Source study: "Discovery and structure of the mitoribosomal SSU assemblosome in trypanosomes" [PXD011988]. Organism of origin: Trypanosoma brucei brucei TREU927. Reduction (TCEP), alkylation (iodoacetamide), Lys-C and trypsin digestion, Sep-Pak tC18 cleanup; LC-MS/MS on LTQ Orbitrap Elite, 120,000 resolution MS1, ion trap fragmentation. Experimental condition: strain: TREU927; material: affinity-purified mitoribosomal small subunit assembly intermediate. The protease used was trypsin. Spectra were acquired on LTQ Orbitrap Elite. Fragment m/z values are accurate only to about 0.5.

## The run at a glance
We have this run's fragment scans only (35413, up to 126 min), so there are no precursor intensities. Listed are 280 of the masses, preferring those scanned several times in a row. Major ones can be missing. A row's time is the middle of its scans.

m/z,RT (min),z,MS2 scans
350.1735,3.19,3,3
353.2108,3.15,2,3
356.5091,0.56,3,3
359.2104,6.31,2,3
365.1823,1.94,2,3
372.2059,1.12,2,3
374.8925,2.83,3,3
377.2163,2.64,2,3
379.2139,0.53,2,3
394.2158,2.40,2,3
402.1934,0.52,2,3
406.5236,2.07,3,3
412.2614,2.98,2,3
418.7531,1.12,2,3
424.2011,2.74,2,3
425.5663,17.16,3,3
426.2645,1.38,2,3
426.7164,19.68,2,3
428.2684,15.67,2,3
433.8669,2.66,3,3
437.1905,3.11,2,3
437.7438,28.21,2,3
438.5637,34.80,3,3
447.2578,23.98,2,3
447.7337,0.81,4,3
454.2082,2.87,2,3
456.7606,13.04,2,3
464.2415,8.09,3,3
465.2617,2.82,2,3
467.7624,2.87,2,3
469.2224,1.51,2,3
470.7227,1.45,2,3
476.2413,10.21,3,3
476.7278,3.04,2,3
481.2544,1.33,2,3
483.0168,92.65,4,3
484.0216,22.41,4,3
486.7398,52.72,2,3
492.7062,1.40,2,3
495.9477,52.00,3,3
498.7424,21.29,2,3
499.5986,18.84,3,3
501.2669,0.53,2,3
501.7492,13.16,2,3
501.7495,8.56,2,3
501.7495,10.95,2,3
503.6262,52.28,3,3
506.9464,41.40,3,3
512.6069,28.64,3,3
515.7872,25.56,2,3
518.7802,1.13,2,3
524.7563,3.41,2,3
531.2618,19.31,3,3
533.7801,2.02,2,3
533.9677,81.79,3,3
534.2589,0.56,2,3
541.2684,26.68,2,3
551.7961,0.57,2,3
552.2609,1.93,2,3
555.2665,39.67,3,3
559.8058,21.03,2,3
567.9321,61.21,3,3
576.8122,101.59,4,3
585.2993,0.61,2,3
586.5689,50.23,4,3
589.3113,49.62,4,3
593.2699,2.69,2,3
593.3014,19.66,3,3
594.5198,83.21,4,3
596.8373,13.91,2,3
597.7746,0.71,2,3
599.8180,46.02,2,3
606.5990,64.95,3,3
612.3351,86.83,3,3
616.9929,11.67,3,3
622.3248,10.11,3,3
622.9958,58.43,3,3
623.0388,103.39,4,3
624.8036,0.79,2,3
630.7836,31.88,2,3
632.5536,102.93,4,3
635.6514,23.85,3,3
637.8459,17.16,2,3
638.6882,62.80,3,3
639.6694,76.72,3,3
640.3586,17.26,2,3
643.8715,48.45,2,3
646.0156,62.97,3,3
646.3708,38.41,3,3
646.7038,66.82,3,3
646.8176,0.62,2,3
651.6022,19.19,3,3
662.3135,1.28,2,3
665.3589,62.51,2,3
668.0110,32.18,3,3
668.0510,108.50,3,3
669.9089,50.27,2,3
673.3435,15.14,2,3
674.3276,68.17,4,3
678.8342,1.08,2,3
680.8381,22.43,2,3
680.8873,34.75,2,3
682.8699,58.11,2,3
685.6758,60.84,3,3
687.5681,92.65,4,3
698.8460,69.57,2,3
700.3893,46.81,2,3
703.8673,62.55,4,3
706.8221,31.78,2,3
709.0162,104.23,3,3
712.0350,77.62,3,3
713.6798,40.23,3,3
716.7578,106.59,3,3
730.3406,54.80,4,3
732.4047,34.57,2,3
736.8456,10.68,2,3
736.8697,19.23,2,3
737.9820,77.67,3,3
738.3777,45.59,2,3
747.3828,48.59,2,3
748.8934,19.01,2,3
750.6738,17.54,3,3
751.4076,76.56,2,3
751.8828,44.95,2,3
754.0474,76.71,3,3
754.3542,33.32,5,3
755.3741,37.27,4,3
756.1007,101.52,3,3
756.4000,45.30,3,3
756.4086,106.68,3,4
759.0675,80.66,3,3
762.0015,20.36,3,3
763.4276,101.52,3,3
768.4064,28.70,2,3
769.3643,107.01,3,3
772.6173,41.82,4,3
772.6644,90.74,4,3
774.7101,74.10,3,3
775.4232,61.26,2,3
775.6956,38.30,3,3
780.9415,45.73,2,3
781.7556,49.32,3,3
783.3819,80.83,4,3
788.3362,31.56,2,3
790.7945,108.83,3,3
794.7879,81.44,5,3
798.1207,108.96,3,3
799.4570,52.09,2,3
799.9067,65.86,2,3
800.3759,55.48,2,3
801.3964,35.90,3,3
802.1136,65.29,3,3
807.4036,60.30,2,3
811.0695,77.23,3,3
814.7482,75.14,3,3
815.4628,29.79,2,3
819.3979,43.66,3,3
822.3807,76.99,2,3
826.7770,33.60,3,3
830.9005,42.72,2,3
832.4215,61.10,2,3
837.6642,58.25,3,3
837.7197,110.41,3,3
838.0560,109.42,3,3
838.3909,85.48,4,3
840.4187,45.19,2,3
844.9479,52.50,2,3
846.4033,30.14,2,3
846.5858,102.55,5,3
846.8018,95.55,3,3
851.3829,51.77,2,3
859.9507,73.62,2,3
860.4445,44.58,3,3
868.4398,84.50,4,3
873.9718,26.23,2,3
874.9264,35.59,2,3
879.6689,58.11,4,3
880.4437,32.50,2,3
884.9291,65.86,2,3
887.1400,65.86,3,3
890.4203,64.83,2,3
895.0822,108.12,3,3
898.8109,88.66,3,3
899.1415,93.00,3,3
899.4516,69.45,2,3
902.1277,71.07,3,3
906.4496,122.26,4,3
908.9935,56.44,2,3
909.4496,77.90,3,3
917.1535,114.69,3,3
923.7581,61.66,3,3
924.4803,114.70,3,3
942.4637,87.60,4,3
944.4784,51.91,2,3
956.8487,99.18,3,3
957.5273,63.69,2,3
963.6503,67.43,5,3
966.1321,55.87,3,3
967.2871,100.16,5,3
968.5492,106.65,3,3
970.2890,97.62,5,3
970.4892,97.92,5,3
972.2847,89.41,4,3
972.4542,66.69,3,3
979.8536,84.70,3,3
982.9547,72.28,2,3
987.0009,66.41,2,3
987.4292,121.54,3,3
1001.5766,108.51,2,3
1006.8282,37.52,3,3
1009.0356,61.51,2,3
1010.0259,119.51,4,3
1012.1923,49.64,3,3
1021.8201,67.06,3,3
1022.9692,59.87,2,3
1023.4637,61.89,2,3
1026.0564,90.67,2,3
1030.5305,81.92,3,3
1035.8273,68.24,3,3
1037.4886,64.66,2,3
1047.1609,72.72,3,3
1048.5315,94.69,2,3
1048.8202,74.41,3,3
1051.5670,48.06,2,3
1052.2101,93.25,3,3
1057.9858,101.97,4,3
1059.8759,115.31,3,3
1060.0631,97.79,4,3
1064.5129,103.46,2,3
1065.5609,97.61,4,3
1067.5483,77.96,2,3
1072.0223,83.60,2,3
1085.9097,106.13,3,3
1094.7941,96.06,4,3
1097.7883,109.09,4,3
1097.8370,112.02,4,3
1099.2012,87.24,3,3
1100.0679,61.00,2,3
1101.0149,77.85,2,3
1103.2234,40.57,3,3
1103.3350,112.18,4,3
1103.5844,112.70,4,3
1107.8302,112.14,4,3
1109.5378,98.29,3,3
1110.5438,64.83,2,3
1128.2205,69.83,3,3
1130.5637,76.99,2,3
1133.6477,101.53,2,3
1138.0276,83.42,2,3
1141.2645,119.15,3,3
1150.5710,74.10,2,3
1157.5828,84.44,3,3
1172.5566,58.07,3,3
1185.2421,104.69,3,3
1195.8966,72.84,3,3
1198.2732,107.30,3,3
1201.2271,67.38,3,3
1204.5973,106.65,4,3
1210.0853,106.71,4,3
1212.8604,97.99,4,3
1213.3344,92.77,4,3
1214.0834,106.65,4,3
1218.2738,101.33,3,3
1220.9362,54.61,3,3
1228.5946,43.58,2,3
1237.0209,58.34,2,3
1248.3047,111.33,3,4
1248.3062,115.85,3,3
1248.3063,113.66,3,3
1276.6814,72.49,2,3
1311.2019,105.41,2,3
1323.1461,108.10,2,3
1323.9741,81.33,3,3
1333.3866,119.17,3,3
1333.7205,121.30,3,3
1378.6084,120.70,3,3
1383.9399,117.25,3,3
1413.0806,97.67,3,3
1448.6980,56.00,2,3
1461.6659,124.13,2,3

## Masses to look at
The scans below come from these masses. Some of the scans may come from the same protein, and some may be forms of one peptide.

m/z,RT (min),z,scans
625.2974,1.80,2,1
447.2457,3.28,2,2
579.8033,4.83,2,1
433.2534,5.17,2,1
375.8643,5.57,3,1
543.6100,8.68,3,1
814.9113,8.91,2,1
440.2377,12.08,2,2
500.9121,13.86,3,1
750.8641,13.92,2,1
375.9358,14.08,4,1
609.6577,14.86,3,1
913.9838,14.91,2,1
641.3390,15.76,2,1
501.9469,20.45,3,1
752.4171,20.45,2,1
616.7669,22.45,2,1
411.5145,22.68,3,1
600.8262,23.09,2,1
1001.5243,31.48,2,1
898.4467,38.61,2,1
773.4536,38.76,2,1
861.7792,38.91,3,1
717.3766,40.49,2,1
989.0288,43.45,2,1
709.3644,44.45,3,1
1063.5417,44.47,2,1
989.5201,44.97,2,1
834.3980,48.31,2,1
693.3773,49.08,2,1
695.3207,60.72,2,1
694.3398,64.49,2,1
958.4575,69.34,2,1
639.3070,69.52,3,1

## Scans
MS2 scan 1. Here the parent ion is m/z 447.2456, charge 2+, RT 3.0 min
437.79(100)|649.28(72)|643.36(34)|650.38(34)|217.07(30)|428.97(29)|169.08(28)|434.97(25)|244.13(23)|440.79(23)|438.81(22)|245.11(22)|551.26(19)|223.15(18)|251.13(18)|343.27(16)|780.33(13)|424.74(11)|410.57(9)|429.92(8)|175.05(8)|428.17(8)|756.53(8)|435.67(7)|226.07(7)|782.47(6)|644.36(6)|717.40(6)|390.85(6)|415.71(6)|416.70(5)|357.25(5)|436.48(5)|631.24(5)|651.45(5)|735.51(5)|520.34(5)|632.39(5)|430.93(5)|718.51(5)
Putative IDs:
  HIGQDVPK - 0.99
From: Uncharacterized protein (Tb08.29O9.64, Q580I0)
Explained peaks: y2 244.13, y3 343.27, y6 643.36, y7 756.53, b2 251.13, b5 551.26, y2-H2O 226.07, a2 223.15, precursor-H2O^2 437.79, y6 isotope 644.36

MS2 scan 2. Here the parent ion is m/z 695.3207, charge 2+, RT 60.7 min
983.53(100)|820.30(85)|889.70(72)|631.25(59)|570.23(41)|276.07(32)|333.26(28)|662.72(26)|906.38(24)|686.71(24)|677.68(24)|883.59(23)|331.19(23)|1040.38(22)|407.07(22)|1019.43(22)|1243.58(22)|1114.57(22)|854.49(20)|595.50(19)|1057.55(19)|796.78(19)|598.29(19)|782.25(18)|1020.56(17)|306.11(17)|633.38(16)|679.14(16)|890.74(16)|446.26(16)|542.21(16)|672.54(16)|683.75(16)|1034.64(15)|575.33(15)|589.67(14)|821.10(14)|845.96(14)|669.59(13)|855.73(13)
Putative IDs:
  GAFMYMNELWK - 0.99
From: a variant or close relative of Ribosomal protein L15 (Tb09.244.2720, Q38CY7)
Explained peaks: y2 333.26, y3 446.26, y4 575.33, y6 820.30, y7 983.53, y8 1114.57, y9^2 631.25, b3 276.07, b4 407.07, b5 570.23, b9 1057.55, b10 1243.58, b9-NH3 1040.38, precursor-H2O^2 686.71

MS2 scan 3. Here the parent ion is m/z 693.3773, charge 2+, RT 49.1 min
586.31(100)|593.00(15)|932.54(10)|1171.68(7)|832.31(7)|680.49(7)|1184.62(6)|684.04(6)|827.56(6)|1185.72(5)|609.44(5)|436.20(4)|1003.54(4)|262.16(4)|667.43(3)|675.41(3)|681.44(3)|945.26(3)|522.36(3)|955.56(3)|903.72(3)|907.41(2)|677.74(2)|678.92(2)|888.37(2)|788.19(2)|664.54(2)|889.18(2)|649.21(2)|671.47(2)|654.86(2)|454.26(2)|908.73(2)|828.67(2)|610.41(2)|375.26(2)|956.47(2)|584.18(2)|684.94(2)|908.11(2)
Putative IDs: no confident match

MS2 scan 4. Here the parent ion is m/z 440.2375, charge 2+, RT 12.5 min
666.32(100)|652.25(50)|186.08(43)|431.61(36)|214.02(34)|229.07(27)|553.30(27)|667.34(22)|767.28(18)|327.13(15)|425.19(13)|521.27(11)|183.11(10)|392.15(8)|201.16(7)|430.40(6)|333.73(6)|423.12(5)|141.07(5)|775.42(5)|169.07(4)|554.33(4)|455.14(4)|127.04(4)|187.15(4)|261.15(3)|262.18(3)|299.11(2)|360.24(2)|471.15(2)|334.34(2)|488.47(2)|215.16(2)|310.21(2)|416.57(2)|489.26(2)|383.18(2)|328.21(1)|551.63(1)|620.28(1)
Putative IDs:
  NVLQYSR - 0.99
From: Uncharacterized protein (Tb08.29O9.64, Q580I0)
Explained peaks: y3 425.19, y4 553.30, y5 666.32, y5^2 333.73, b2 214.02, b3 327.13, b4 455.14, a2 186.08, a3 299.11, precursor-H2O^2 431.61, y4 isotope 554.33, y5 isotope 667.34

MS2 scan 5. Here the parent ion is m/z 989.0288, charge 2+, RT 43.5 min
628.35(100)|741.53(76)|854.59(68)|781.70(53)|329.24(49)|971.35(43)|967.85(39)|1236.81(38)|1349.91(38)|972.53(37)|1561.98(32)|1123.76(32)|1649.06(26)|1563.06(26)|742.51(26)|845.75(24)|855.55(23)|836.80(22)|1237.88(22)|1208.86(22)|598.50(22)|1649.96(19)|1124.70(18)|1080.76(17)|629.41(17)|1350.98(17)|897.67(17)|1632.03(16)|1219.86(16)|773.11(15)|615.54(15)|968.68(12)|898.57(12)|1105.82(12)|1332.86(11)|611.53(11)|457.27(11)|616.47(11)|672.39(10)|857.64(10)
Putative IDs:
  SAEQPQQQLLLLGNGAPGR - 0.99
From: TRUD domain-containing protein (TB927.1.1600, Q4GZ59)
Explained peaks: y3 329.24, y5 457.27, y7 628.35, y8 741.53, y9 854.59, y10 967.85, y11 1080.76, y12 1208.86, y15 1561.98, y15^2 781.70, y16^2 845.75, b8 897.67, b10 1123.76, b11 1236.81, b12 1349.91, b16 1649.06, b10-H2O 1105.82, b12-NH3 1332.86, b16-NH3 1632.03, y7 isotope 629.41, y8 isotope 742.51, y9 isotope 855.55, b8 isotope 898.57, y10 isotope 968.68, b10 isotope 1124.70, b11 isotope 1237.88, b12 isotope 1350.98, y15 isotope 1563.06, b16 isotope 1649.96

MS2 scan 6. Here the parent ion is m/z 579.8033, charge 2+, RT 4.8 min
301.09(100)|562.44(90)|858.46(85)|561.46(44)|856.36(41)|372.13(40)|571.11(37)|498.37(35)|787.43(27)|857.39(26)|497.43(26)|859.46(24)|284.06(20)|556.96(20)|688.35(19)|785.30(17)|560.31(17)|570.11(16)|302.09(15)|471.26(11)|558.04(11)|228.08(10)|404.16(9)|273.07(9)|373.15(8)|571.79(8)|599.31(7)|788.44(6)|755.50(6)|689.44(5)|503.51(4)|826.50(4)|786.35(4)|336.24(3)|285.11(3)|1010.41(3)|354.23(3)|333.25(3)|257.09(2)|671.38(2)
Putative IDs:
  YHAVQGVAGTR - 0.99
From: Uncharacterized protein (Tb08.29O9.64, Q580I0)
Explained peaks: y3 333.25, y4 404.16, y6 560.31, y7 688.35, y8 787.43, y9 858.46, y10^2 498.37, b2 301.09, b3 372.13, b4 471.26, b5 599.31, b7 755.50, b8 826.50, y7-NH3 671.38, b2-NH3 284.06, b3-H2O 354.23, a2 273.07, precursor-H2O^2 571.11, b3 isotope 373.15, y7 isotope 689.44, y8 isotope 788.44, y9 isotope 859.46

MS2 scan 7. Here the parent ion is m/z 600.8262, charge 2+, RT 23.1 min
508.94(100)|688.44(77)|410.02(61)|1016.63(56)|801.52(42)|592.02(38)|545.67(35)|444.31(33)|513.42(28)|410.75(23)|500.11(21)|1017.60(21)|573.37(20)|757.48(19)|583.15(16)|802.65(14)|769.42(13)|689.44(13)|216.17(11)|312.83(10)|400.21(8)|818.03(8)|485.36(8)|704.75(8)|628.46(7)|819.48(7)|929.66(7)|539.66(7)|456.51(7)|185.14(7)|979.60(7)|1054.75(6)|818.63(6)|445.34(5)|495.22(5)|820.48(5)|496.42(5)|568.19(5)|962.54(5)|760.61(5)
Putative IDs:
  AISQLDEPLSK - 0.99
From: Uncharacterized protein (Tb08.29O9.64, Q580I0)
Explained peaks: y4 444.31, y5 573.37, y6 688.44, y7 801.52, y8 929.66, y9 1016.63, y9^2 508.94, b2 185.14, b4 400.21, b5 513.42, b6 628.46, b7 757.48, b10 1054.75, y2-H2O 216.17, y8-H2O^2 456.51, y9-H2O^2 500.11, a5 485.36, precursor-H2O^2 592.02, y4 isotope 445.34, y6 isotope 689.44, y7 isotope 802.65, y9 isotope 1017.60

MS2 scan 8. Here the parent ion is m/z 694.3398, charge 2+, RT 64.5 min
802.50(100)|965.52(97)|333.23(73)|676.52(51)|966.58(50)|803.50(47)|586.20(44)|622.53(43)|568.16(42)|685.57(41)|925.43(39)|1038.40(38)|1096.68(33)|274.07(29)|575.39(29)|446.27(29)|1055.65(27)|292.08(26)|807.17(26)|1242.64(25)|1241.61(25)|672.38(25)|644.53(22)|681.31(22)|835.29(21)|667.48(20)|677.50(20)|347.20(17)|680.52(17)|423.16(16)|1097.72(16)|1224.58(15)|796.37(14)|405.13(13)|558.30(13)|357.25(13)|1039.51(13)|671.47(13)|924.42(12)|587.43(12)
Putative IDs:
  GSFMYLNELWK - 0.99
From: Ribosomal protein L15 (Tb09.244.2720, Q38CY7)
Explained peaks: y2 333.23, y3 446.27, y4 575.39, y6 802.50, y7 965.52, y8 1096.68, y9^2 622.53, b3 292.08, b4 423.16, b5 586.20, b9 1055.65, b10 1241.61, y5-NH3 672.38, b3-H2O 274.07, b4-H2O 405.13, b6-H2O 681.31, b7-NH3 796.37, b8-H2O 924.42, b8-NH3 925.43, b10-NH3 1224.58, y4-NH3 or a5 558.30, precursor-H2O^2 685.57, y6 isotope 803.50, y7 isotope 966.58, y8 isotope 1097.72

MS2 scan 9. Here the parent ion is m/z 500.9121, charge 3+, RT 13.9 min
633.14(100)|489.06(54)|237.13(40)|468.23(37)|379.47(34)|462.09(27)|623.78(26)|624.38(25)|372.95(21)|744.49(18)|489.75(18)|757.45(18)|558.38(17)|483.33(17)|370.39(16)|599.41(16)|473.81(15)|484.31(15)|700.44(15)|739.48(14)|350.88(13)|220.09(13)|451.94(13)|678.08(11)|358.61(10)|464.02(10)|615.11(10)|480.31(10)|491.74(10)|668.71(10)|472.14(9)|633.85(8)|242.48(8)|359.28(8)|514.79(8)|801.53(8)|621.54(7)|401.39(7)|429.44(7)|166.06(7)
Putative IDs:
  VHYTGWGTDSHLK - 0.99
From: Uncharacterized protein (Tb08.29O9.64, Q580I0)
Explained peaks: y4 484.31, y5 599.41, y6 700.44, y6^2 350.88, y7 757.45, y7^2 379.47, y11^2 633.14, y12^3 468.23, b2 237.13, b5 558.38, b6 744.49, b6^2 372.95, b7 801.53, b7^2 401.39, b8^2 451.94, b11^2 621.54, b12^2 678.08, y7-H2O 739.48, y7-H2O^2 370.39, b4-H2O 483.33

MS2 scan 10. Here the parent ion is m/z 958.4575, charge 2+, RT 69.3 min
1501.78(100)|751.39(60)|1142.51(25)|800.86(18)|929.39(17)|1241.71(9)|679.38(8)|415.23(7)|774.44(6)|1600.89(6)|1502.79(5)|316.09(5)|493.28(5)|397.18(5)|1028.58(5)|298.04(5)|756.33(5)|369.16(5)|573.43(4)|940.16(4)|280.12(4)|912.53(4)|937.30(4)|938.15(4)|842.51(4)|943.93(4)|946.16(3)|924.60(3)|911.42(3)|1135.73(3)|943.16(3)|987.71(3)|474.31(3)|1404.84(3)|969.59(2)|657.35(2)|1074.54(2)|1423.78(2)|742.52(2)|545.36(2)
Putative IDs:
  EWVPYVNVSYWTMNK - 0.99
From: Uncharacterized protein (Tb08.29O9.64, Q580I0)
Explained peaks: y4 493.28, y5 679.38, y6 842.51, y7 929.39, y8 1028.58, y9 1142.51, y10 1241.71, y11 1404.84, y12 1501.78, y12^2 751.39, y13 1600.89, y13^2 800.86, b2 316.09, b3 415.23, b6 774.44, b8 987.71, b9 1074.54, b11 1423.78, y7-H2O 911.42, y7-NH3 912.53, y12-H2O^2 742.52, b2-H2O 298.04, b3-H2O 397.18, b5-H2O 657.35, b6-H2O 756.33, b8-H2O 969.59, y12 isotope 1502.79

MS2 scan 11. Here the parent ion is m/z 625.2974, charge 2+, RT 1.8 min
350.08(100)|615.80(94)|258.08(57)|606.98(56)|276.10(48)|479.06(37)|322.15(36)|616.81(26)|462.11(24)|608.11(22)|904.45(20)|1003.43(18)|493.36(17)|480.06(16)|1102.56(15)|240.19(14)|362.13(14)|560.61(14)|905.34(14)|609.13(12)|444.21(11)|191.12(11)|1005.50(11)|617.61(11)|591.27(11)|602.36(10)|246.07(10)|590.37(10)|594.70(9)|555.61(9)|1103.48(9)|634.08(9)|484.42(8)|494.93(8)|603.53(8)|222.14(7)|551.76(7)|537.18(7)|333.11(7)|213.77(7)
Putative IDs: no peptide assigned

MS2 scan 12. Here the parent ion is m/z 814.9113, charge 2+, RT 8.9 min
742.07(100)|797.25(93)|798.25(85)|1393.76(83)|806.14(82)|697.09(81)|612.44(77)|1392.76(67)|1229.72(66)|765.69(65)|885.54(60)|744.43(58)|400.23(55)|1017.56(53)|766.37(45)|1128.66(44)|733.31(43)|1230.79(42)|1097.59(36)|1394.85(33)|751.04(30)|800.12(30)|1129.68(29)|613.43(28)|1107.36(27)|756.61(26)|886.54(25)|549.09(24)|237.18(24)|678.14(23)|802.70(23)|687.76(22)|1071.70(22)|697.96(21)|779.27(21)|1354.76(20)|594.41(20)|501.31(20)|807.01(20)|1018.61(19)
Relative to scan 9, this peptide measures about 128.09 Da heavier. Shared peaks include scan 9's b2, b6 and b12^2. Moved by the same mass, divided by the ion's charge: scan 9's y4 to 612.44 (y5 here), y7 to 885.54 (y8 here), y11^2 to 697.09 (y12^2 here).
Putative IDs:
  VHYTGWGTDSHLKK - 0.99
From: Uncharacterized protein (Tb08.29O9.64, Q580I0)
Explained peaks: y5 612.44, y8 885.54, y9 1071.70, y10 1128.66, y11 1229.72, y12 1392.76, y12^2 697.09, y13^2 765.69, b2 237.18, b3 400.23, b4 501.31, b6 744.43, b9 1017.56, b12 1354.76, b12^2 678.14, b13^2 742.07, y5-H2O 594.41, y13-H2O^2 756.61, precursor-H2O^2 806.14, y5 isotope 613.43, y8 isotope 886.54, b9 isotope 1018.61, y10 isotope 1129.68, y11 isotope 1230.79

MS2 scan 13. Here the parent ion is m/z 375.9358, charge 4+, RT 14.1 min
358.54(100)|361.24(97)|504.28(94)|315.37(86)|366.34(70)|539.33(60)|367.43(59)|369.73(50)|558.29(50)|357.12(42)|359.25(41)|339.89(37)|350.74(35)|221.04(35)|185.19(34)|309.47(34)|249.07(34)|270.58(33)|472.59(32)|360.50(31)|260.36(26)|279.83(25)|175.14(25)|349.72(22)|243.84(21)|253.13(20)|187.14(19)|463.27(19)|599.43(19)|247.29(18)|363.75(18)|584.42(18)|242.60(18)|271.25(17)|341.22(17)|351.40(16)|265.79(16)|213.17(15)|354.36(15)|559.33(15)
Same neutral mass as scan 9, in a different charge state and at about the same time. Recurring here: that scan's b5, y5 and y6^2.
Putative IDs:
  VHYTGWGTDSHLK - 0.98
From: Uncharacterized protein (Tb08.29O9.64, Q580I0)
Explained peaks: y2 260.36, y5 599.43, y6^2 350.74, y8^2 472.59, y8^3 315.37, b5 558.29, b5^2 279.83, b6-H2O^2 363.75, b5 isotope 559.33

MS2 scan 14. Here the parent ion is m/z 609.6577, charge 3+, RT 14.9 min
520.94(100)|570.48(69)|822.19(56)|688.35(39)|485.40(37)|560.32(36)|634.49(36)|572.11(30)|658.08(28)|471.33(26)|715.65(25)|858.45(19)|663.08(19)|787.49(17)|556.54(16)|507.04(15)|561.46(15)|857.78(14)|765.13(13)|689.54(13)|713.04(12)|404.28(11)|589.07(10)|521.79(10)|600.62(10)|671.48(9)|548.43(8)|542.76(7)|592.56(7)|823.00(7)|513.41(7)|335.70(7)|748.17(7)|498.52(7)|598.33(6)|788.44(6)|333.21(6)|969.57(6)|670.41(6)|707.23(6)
Relative to scan 6, this peptide measures about 668.36 Da heavier. Shared peaks include that scan's y3, y4, y6, y7, y8, y9 and y10^2. Moved by the same mass: scan 6's b2 to 969.57 (b8 here).
Putative IDs:
  LANVDRYHAVQGVAGTR - 0.99
From: Uncharacterized protein (Tb08.29O9.64, Q580I0)
Explained peaks: y3 333.21, y4 404.28, y6 560.32, y7 688.35, y8 787.49, y9 858.45, y10^2 498.52, y12^2 658.08, y13^2 715.65, y14^2 765.13, y15^2 822.19, y15^3 548.43, y16^2 857.78, y16^3 572.11, b5 513.41, b8 969.57, b8^2 485.40, b9^2 520.94, b10^2 570.48, b11^2 634.49, b12^2 663.08, b14^2 748.17, y7-H2O 670.41, y6 isotope 561.46, y7 isotope 689.54, y8 isotope 788.44

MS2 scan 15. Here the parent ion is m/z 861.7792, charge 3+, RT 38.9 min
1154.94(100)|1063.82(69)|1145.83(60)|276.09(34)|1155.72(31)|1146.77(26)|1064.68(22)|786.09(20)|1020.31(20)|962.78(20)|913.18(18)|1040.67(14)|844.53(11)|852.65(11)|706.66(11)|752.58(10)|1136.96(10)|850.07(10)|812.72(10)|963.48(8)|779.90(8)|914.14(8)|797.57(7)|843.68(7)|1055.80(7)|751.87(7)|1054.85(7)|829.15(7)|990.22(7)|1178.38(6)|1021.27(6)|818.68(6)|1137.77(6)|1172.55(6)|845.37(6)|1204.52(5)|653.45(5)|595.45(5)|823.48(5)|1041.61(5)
Putative IDs:
  EVTKSDVNSPDVVDLDRPLIDTR - 0.90
From: TRUD domain-containing protein (TB927.1.1600, Q4GZ59)
Explained peaks: y2 276.09, y12^2 706.66, y14^2 812.72, y16^2 913.18, y17^2 962.78, y18^2 1020.31, y19^2 1063.82, y21^2 1178.38, y21^3 786.09, b11 1172.55, b19^2 1040.67, b21^2 1154.94, y7-H2O 852.65, b21-H2O^2 1145.83

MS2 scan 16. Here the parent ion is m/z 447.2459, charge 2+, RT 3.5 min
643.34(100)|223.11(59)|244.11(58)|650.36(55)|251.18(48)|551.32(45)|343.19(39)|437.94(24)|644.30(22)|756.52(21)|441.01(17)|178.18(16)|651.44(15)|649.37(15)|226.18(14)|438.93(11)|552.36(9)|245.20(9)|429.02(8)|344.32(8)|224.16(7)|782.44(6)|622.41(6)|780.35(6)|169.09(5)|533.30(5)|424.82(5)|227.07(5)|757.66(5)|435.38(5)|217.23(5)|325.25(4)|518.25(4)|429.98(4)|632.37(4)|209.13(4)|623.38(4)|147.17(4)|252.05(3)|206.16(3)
The same precursor as scan 1. Recurring here: that scan's b2, b5, y2, y3, y6 and y7.
Putative IDs:
  HIGQDVPK - 0.99
From: Uncharacterized protein (Tb08.29O9.64, Q580I0)
Explained peaks: y1 147.17, y2 244.11, y3 343.19, y6 643.34, y7 756.52, b2 251.18, b5 551.32, b6 650.36, y2-H2O 226.18, y3-H2O 325.25, b5-H2O 533.30, b6-H2O 632.37, a2 223.11, a6 622.41, b5 isotope 552.36, y6 isotope 644.30, b6 isotope 651.44, y7 isotope 757.66

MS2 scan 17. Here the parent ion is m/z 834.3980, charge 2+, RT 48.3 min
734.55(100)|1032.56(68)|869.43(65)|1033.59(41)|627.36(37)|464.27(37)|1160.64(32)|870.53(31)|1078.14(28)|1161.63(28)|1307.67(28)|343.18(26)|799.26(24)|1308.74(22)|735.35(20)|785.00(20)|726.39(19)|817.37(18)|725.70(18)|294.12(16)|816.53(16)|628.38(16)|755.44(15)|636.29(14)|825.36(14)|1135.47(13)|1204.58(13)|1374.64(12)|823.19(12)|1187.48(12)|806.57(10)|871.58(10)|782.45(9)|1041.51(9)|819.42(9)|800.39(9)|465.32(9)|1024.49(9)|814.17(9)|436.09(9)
Putative IDs:
  VTC(cam)FQYNQYGLFK - 0.99
From: Uncharacterized protein (Tb08.29O9.64, Q580I0)
Explained peaks: y2 294.12, y4 464.27, y5 627.36, y6 755.44, y7 869.43, y8 1032.56, y9 1160.64, y10 1307.67, y11^2 734.55, y12^2 785.00, b5 636.29, b6 799.26, b8 1041.51, b9 1204.58, b11 1374.64, b3-H2O 343.18, b8-NH3 1024.49, b9-NH3 1187.48, precursor-H2O^2 825.36, y4 isotope 465.32, y5 isotope 628.38, b6 isotope 800.39, y7 isotope 870.53, y8 isotope 1033.59, y9 isotope 1161.63, y10 isotope 1308.74

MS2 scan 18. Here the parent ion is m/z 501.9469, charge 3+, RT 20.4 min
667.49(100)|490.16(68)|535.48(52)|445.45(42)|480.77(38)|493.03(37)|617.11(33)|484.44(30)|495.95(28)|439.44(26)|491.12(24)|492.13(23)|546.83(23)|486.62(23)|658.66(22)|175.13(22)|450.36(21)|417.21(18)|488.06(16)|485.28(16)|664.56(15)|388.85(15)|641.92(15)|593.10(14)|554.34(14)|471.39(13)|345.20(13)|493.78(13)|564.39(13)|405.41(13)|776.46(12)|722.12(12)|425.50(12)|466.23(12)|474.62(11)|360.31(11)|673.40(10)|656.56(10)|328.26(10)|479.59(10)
Putative IDs:
  GITYGKPNTAGVLGR - 0.99
From: Ribosomal protein L15 (Tb09.244.2720, Q38CY7)
Explained peaks: y1 175.13, y3 345.20, y7 673.40, y11^2 535.48, y12^2 617.11, y13^2 667.49, y13^3 445.45, y6-H2O 554.34, b4-H2O 417.21, y3-NH3 or y7-H2O^2 328.26, precursor-H2O^3 495.95

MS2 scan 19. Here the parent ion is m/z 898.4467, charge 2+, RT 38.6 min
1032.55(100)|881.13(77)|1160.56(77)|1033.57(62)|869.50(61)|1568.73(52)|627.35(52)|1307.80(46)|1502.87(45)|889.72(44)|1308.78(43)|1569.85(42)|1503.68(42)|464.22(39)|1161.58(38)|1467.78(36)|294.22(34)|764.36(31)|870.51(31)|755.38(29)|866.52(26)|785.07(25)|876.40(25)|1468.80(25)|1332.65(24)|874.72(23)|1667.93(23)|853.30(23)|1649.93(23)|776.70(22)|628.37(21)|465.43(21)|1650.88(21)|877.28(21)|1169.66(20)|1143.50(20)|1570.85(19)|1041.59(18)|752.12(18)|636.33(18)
Against scan 17, this peptide measures about 128.10 Da heavier. The peaks in common include scan 17's y4, y5, y6, y7, y8, y9, y10 and y12^2. Moved by the same mass: that scan's b5 to 764.36 (b6 here), b8 to 1169.66 (b9 here), b9 to 1332.65 (b10 here), b11 to 1502.87 (b12 here).
Putative IDs:
  KVTC(cam)FQYNQYGLFK - 0.99
From: Uncharacterized protein (Tb08.29O9.64, Q580I0)
Explained peaks: y2 294.22, y4 464.22, y5 627.35, y6 755.38, y7 869.50, y8 1032.55, y9 1160.56, y10 1307.80, y11 1467.78, y12 1568.73, y12^2 785.07, y13 1667.93, b5 636.33, b6 764.36, b8 1041.59, b9 1169.66, b10 1332.65, b12 1502.87, b12^2 752.12, b13 1649.93, y9-NH3 1143.50, precursor-H2O^2 889.72, y5 isotope 628.37, y7 isotope 870.51, y8 isotope 1033.57, y9 isotope 1161.58, y10 isotope 1308.78, y11 isotope 1468.80, b12 isotope 1503.68, y12 isotope 1569.85, b13 isotope 1650.88

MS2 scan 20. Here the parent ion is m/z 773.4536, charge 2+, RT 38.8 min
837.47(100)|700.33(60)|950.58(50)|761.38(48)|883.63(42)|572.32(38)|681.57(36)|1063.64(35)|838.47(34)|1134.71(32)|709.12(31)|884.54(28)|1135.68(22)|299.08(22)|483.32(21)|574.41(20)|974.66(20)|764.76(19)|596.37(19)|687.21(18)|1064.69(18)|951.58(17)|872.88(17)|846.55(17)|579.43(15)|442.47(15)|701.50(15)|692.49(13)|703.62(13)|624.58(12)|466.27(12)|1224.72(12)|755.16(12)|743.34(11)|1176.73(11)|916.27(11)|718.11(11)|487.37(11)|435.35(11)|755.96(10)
Putative IDs:
  AINIALLHQHIFR - 0.99
From: TRUD domain-containing protein (TB927.1.1600, Q4GZ59)
Explained peaks: y3 435.35, y4 572.32, y5 700.33, y6 837.47, y7 950.58, y8 1063.64, y9 1134.71, y10^2 624.58, y11^2 681.57, b3 299.08, b5 483.32, b6 596.37, b8 846.55, b9 974.66, b11 1224.72, b5-NH3 466.27, b6-NH3 579.43, b7-NH3 692.49, precursor-H2O^2 764.76, y5 isotope 701.50, y6 isotope 838.47, y7 isotope 951.58, y8 isotope 1064.69, y9 isotope 1135.68

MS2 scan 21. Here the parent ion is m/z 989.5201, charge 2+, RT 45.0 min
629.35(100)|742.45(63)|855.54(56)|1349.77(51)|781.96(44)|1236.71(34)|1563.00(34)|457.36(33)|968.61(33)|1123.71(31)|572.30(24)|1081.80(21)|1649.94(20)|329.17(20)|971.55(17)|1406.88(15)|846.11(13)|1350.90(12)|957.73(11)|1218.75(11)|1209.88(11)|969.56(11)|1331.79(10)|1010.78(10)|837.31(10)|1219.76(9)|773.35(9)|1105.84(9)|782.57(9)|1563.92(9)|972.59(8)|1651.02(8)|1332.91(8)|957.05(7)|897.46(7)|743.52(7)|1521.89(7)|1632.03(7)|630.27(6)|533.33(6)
Against scan 5, this peptide measures about 0.98 Da heavier. Recurring here: scan 5's b8, b10, b11, b12, y3, y5, y15^2 and y16^2.
Putative IDs:
  SAEQPQQQLLLLGN(deam)GAPGR - 0.99
From: TRUD domain-containing protein (TB927.1.1600, Q4GZ59)
Explained peaks: y3 329.17, y5 457.36, y6 572.30, y7 629.35, y8 742.45, y9 855.54, y10 968.61, y11 1081.80, y12 1209.88, y15 1563.00, y15^2 781.96, y16^2 846.11, b8 897.46, b10 1123.71, b11 1236.71, b12 1349.77, b13 1406.88, b14 1521.89, b16 1649.94, b11-H2O 1218.75, b12-H2O 1331.79, b16-H2O 1632.03, y7 isotope 630.27, y8 isotope 743.52, y10 isotope 969.56, b11-H2O isotope 1219.76, b12 isotope 1350.90, y15 isotope 1563.92, b16 isotope 1651.02

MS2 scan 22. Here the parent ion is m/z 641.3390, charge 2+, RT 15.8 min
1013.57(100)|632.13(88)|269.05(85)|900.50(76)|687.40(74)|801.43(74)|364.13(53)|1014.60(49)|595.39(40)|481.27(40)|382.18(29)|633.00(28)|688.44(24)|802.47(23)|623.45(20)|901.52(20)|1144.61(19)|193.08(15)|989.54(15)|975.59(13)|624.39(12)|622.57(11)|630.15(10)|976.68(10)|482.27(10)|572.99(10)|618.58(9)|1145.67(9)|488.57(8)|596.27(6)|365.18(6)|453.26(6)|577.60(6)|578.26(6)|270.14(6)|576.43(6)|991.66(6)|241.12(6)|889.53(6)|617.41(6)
Putative IDs:
  HMLVNPSSQLR - 0.99
From: TRUD domain-containing protein (TB927.1.1600, Q4GZ59)
Explained peaks: y6 687.40, y7 801.43, y8 900.50, y9 1013.57, y10 1144.61, y10^2 572.99, b2 269.05, b3 382.18, b4 481.27, b5 595.39, b3-H2O 364.13, b5-NH3 578.26, a2 241.12, a4 453.26, precursor-H2O^2 632.13, b4 isotope 482.27, b5 isotope 596.27, y6 isotope 688.44, y7 isotope 802.47, y8 isotope 901.52, y9 isotope 1014.60, y10 isotope 1145.67

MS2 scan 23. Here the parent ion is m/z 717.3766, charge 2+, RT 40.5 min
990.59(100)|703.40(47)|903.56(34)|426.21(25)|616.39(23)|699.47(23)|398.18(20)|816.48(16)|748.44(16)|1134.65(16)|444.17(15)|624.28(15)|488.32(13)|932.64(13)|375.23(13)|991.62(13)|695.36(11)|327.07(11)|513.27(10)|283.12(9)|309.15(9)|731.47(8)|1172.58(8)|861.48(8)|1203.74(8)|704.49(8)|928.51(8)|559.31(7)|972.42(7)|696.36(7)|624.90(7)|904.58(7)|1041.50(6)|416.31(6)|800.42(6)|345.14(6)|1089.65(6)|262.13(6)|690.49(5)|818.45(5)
Putative IDs:
  ETNVSSLSGALLDK - 0.99
From: TRUD domain-containing protein (TB927.1.1600, Q4GZ59)
Explained peaks: y2 262.13, y3 375.23, y4 488.32, y5 559.31, y6 616.39, y7 703.40, y8 816.48, y9 903.56, y10 990.59, y11 1089.65, y12 1203.74, b3 345.14, b4 444.17, b7 731.47, b8 818.45, b12 1172.58, y10-H2O 972.42, b3-H2O 327.07, b4-H2O 426.21, b5-H2O 513.27, b8-H2O 800.42, b10-H2O 928.51, b11-H2O 1041.50, a4 416.31, y7 isotope 704.49, y9 isotope 904.58, y10 isotope 991.62

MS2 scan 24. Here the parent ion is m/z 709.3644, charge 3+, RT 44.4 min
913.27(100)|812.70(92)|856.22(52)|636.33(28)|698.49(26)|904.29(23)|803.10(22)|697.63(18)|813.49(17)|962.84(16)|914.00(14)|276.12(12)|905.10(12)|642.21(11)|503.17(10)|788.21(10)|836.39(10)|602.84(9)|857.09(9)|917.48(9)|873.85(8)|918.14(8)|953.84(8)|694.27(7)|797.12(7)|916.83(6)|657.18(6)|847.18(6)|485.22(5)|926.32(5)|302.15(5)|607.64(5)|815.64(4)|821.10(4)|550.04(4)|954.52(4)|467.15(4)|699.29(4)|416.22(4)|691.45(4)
Relative to scan 15, this peptide measures about 457.24 Da lighter. Shared peaks include scan 15's y2, y14^2 and y17^2.
Putative IDs:
  SDVNSPDVVDLDRPLIDTR - 0.90
From: TRUD domain-containing protein (TB927.1.1600, Q4GZ59)
Explained peaks: y2 276.12, y9^2 550.04, y10^2 607.64, y14^2 812.70, y15^2 856.22, y17^2 962.84, y17^3 642.21, b3 302.15, b4 416.22, b5 503.17, b5-H2O 485.22, b15-H2O^2 803.10, y16^2 or b9 913.27

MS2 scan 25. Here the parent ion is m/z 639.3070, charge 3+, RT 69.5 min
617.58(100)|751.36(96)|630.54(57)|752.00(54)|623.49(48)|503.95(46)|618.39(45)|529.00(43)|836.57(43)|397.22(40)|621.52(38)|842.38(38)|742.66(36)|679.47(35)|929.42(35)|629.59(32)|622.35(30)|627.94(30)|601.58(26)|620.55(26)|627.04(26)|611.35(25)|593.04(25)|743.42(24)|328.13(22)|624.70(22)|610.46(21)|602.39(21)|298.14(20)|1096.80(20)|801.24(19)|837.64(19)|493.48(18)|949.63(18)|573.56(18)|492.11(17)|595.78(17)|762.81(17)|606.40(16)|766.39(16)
The same neutral mass as scan 10, at another charge and at about the same time. The peaks in common include that scan's y4, y5, y6, y7, y12^2 and y13^2.
Putative IDs:
  EWVPYVNVSYWTMNK - 0.99
From: Uncharacterized protein (Tb08.29O9.64, Q580I0)
Explained peaks: y4 493.48, y5 679.47, y6 842.38, y7 929.42, y10^2 621.52, y12^2 751.36, y13^2 801.24, b12^2 762.81, b2-H2O 298.14, b3-H2O 397.22, b9-H2O^2 529.00, b10-H2O^2 610.46

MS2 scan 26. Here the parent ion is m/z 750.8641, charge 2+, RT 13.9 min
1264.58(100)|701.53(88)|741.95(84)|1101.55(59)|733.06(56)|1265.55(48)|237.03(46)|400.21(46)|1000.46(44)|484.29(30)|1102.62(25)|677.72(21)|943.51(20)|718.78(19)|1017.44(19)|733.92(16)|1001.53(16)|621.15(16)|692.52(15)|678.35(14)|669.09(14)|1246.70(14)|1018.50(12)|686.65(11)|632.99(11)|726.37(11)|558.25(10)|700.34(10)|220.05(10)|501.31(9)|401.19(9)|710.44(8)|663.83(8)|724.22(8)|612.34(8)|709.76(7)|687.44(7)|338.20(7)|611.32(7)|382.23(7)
The same neutral mass as scan 9, at another charge and at about the same time. The peaks in common include scan 9's b2, b5, b12^2, y4, y6 and y11^2.
Putative IDs:
  VHYTGWGTDSHLK - 0.99
From: Uncharacterized protein (Tb08.29O9.64, Q580I0)
Explained peaks: y4 484.29, y6 700.34, y8 943.51, y9 1000.46, y10 1101.55, y11 1264.58, y11^2 632.99, y12^2 701.53, b2 237.03, b3 400.21, b4 501.31, b5 558.25, b9 1017.44, b12^2 677.72, y12-H2O^2 692.52, b3-H2O 382.23, b6-H2O 726.37, b11-H2O^2 612.34, precursor-H2O^2 741.95, b3 isotope 401.19, y9 isotope 1001.53, b9 isotope 1018.50, y10 isotope 1102.62, y11 isotope 1265.55

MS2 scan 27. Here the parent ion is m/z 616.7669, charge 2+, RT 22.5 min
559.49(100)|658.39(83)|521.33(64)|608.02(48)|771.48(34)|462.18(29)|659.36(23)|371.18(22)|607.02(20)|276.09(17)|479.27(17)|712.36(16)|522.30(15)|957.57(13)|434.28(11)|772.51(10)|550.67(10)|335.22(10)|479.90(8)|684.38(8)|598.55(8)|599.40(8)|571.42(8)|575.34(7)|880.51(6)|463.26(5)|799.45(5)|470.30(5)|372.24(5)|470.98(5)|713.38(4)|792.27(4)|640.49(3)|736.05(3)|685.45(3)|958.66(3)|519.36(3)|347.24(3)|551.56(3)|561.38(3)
Putative IDs:
  DC(cam)WLHSVC(cam)R - 0.99
From: Uncharacterized protein (Tb08.29O9.64, Q580I0)
Explained peaks: y2 335.22, y3 434.28, y4 521.33, y5 658.39, y6 771.48, y7 957.57, y7^2 479.27, y8^2 559.49, b2 276.09, b3 462.18, b4 575.34, b5 712.36, b6 799.45, y5-H2O 640.49, y7-H2O^2 470.30, b7-H2O 880.51, a5 684.38, precursor-H2O^2 608.02, b3 isotope 463.26, y4 isotope 522.30, y5 isotope 659.36, b5 isotope 713.38, y6 isotope 772.51, y7 isotope 958.66

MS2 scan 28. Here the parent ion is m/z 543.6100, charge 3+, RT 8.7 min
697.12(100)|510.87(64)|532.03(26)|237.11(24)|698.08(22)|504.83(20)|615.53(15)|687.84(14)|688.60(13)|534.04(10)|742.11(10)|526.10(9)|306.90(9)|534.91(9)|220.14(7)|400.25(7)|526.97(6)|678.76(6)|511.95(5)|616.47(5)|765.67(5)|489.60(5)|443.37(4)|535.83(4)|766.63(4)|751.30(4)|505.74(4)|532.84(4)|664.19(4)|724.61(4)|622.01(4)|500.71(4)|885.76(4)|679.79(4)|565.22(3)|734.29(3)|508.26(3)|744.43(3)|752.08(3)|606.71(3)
Same neutral mass as scan 12, at another charge and at about the same time. Recurring here: scan 12's b2, b3, b6, b13^2, y12^2 and y13^2.
Putative IDs:
  VHYTGWGTDSHLKK - 0.99
From: Uncharacterized protein (Tb08.29O9.64, Q580I0)
Explained peaks: y5^2 306.90, y11^2 615.53, y12^2 697.12, y13^2 765.67, y13^3 510.87, b2 237.11, b3 400.25, b6 744.43, b13^2 742.11, y12-H2O^2 687.84

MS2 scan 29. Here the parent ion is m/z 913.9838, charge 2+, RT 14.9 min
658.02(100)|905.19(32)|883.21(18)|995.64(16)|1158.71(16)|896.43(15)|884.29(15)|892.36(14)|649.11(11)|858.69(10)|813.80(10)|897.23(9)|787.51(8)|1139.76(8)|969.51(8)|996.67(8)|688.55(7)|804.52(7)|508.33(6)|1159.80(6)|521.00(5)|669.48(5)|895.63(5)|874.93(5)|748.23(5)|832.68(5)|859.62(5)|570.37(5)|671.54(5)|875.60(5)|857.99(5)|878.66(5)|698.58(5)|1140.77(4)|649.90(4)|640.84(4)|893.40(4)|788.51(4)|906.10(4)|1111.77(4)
Same neutral mass as scan 14, in a different charge state and at about the same time. Shared peaks include scan 14's b8, y7, y8, y9 and y12^2.
Putative IDs:
  LANVDRYHAVQGVAGTR - 0.90
From: Uncharacterized protein (Tb08.29O9.64, Q580I0)
Explained peaks: y7 688.55, y8 787.51, y9 858.69, y10 995.64, y11 1158.71, y12^2 658.02, b6 669.48, b8 969.51, b10 1139.76, y7-NH3 671.54, y12-H2O^2 649.11, a7 804.52, precursor-H2O^2 905.19, y8 isotope 788.51, y9 isotope 859.62, y10 isotope 996.67, y11 isotope 1159.80

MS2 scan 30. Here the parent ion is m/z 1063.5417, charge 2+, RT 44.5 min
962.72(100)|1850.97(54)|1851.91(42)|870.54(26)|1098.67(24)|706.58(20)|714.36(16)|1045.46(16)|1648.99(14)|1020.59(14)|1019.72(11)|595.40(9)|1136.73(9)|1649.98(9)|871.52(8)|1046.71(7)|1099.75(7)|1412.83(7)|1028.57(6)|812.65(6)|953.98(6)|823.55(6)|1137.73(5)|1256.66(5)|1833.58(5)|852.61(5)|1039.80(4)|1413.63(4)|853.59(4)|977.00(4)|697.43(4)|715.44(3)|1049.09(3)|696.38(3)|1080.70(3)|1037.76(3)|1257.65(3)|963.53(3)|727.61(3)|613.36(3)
Compared with scan 15, this peptide measures about 457.25 Da lighter. The peaks in common include scan 15's y12^2, y14^2 and y17^2.
Putative IDs:
  SDVNSPDVVDLDRPLIDTR - 0.90
From: TRUD domain-containing protein (TB927.1.1600, Q4GZ59)
Explained peaks: y6 714.36, y7 870.54, y9 1098.67, y12^2 706.58, y14^2 812.65, y17^2 962.72, b10 1028.57, b12 1256.66, b13 1412.83, b17 1850.97, y6-H2O 696.38, y7-H2O 852.61, y9-H2O 1080.70, y7 isotope 871.52, y9 isotope 1099.75, b12 isotope 1257.65, b17 isotope 1851.91

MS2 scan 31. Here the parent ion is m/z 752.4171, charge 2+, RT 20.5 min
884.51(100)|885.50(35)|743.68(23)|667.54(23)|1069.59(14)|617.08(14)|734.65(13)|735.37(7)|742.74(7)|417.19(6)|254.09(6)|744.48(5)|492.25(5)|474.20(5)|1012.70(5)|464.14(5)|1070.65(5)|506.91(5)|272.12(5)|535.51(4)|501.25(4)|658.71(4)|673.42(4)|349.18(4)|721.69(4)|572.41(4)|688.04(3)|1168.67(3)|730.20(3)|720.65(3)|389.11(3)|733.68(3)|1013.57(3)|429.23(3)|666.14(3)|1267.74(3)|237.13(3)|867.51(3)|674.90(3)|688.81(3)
Same neutral mass as scan 18, at another charge and at about the same time. The peaks in common include scan 18's y7, y11^2, y12^2 and y13^2.
Putative IDs:
  GITYGKPNTAGVLGR - 0.99
From: Ribosomal protein L15 (Tb09.244.2720, Q38CY7)
Explained peaks: y5 501.25, y6 572.41, y7 673.42, y9 884.51, y10 1012.70, y10^2 506.91, y11 1069.59, y11^2 535.51, y12^2 617.08, y13^2 667.54, b3 272.12, b5 492.25, y9-NH3 867.51, b3-H2O 254.09, b4-H2O 417.19, b5-H2O 474.20, precursor-H2O^2 743.68, y9 isotope 885.50, y10 isotope 1013.57, y11 isotope 1070.65

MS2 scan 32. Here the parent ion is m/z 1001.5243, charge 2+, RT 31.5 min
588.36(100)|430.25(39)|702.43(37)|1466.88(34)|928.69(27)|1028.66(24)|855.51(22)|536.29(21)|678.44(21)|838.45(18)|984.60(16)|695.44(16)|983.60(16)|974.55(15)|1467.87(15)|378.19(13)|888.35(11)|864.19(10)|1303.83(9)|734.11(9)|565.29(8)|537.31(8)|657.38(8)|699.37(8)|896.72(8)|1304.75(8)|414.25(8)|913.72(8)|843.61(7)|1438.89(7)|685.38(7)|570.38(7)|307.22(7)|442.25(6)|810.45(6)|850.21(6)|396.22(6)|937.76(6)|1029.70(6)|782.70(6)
Putative IDs: none found

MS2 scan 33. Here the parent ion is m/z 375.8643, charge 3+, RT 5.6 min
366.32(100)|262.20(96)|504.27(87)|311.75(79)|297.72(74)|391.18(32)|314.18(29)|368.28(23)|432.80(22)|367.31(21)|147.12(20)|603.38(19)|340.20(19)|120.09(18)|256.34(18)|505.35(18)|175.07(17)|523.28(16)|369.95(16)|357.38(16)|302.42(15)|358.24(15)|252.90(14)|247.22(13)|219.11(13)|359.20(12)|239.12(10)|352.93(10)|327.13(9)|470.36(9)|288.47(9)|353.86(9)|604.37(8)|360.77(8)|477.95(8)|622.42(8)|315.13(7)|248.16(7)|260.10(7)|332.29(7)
Putative IDs:
  HTHFVLESR - 0.99
From: Uncharacterized protein (Tb08.29O9.64, Q580I0)
Explained peaks: y1 175.07, y2 262.20, y3 391.18, y4 504.27, y4^2 252.90, y5 603.38, y5^2 302.42, b2 239.12, b4 523.28, b5 622.42, b5^2 311.75, b6^2 368.28, b7^2 432.80, precursor-H2O^3 369.95, F immonium 120.09, y4 isotope 505.35, y5 isotope 604.37

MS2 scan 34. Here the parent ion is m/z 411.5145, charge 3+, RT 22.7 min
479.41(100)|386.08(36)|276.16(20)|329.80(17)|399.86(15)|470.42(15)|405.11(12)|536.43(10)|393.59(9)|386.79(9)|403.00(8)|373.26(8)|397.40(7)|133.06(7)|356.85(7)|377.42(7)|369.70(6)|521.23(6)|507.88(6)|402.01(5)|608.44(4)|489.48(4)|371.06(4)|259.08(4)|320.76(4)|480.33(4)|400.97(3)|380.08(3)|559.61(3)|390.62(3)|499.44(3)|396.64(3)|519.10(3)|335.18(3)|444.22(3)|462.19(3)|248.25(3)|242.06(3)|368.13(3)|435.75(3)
Same neutral mass as scan 27, in a different charge state and at about the same time. Recurring here: scan 27's b2, b3, y2, y4 and y7^2.
Putative IDs:
  DC(cam)WLHSVC(cam)R - 0.99
From: Uncharacterized protein (Tb08.29O9.64, Q580I0)
Explained peaks: y2 335.18, y4 521.23, y5^2 329.80, y6^2 386.08, y7^2 479.41, b2 276.16, b3 462.19, y7-H2O^2 470.42

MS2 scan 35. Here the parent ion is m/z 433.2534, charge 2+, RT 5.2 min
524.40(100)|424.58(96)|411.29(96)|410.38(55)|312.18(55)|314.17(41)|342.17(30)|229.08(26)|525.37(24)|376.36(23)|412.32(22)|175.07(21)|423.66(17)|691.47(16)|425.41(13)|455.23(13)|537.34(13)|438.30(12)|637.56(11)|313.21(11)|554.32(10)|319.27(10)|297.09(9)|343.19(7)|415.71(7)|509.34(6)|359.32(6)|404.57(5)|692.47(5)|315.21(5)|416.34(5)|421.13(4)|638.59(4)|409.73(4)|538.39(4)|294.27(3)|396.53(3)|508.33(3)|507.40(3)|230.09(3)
Putative IDs:
  GGNLLVHR - 0.99
From: Uncharacterized protein (Tb08.29O9.64, Q580I0)
Explained peaks: y1 175.07, y2 312.18, y3 411.29, y4 524.40, y5 637.56, y5^2 319.27, y6^2 376.36, b3 229.08, b4 342.17, b5 455.23, b6 554.32, b7 691.47, b5-NH3 438.30, b6-NH3 537.34, precursor-H2O^2 424.58, y3 isotope 412.32, y4 isotope 525.37, b6-NH3 isotope 538.39, y5 isotope 638.59, b7 isotope 692.47

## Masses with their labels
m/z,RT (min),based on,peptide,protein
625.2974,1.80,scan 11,unknown,-
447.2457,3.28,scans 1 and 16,HIGQDVPK,Tb08.29O9.64
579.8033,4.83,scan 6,YHAVQGVAGTR,Tb08.29O9.64
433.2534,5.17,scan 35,GGNLLVHR,Tb08.29O9.64
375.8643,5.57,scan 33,HTHFVLESR,Tb08.29O9.64
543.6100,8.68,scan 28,VHYTGWGTDSHLKK,Tb08.29O9.64
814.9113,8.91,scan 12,VHYTGWGTDSHLKK,Tb08.29O9.64
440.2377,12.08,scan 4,NVLQYSR,Tb08.29O9.64
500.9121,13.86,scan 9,VHYTGWGTDSHLK,Tb08.29O9.64
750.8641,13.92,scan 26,VHYTGWGTDSHLK,Tb08.29O9.64
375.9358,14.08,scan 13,VHYTGWGTDSHLK,Tb08.29O9.64
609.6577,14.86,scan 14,LANVDRYHAVQGVAGTR,Tb08.29O9.64
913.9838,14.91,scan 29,LANVDRYHAVQGVAGTR,Tb08.29O9.64
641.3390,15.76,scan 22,HMLVNPSSQLR,TRUD domain-containing protein (Q4GZ59)
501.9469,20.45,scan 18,GITYGKPNTAGVLGR,Ribosomal protein L15 (Q38CY7)
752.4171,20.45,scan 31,GITYGKPNTAGVLGR,Ribosomal protein L15 (Q38CY7)
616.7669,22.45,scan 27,DC(cam)WLHSVC(cam)R,Tb08.29O9.64
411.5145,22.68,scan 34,DC(cam)WLHSVC(cam)R,Tb08.29O9.64
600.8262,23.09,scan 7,AISQLDEPLSK,Tb08.29O9.64
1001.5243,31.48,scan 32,unknown,-
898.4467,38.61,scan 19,KVTC(cam)FQYNQYGLFK,Tb08.29O9.64
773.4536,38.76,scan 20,AINIALLHQHIFR,TRUD domain-containing protein (Q4GZ59)
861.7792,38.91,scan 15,EVTKSDVNSPDVVDLDRPLIDTR,TRUD domain-containing protein (Q4GZ59)
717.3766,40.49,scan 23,ETNVSSLSGALLDK,TRUD domain-containing protein (Q4GZ59)
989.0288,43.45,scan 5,SAEQPQQQLLLLGNGAPGR,TRUD domain-containing protein (Q4GZ59)
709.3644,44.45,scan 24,SDVNSPDVVDLDRPLIDTR,TRUD domain-containing protein (Q4GZ59)
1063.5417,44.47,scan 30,SDVNSPDVVDLDRPLIDTR,TRUD domain-containing protein (Q4GZ59)
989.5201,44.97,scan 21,SAEQPQQQLLLLGN(deam)GAPGR,TRUD domain-containing protein (Q4GZ59)
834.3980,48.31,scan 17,VTC(cam)FQYNQYGLFK,Tb08.29O9.64
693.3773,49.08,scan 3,unknown,-
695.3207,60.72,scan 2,GAFMYMNELWK,a variant or close relative of Ribosomal protein L15 (Q38CY7)
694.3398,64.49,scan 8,GSFMYLNELWK,Ribosomal protein L15 (Q38CY7)
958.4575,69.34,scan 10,EWVPYVNVSYWTMNK,Tb08.29O9.64
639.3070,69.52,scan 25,EWVPYVNVSYWTMNK,Tb08.29O9.64

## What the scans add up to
- Scans 1, 4, 6, 7, 9, 10, 12, 13, 14, 16, 17, 19, 25, 26, 27, 28, 29, 33, 34 and 35: 13 peptides of Uncharacterized protein (Tb08.29O9.64, Q580I0). These scans cover residues 12-19, 21-29, 38-57, 70-83, 89-120, 124-145 and 159-165 of its 166 residues.
- Scans 2, 8, 18 and 31: 3 peptides of Ribosomal protein L15 (Tb09.244.2720, Q38CY7) or of its close relatives.
- Scans 5, 15, 20, 21, 22, 23, 24 and 30: 6 peptides of TRUD domain-containing protein (TB927.1.1600, Q4GZ59). These scans cover residues 1314-1324, 1351-1364, 1370-1388, 1436-1458 and 1491-1503 of its 1523 residues.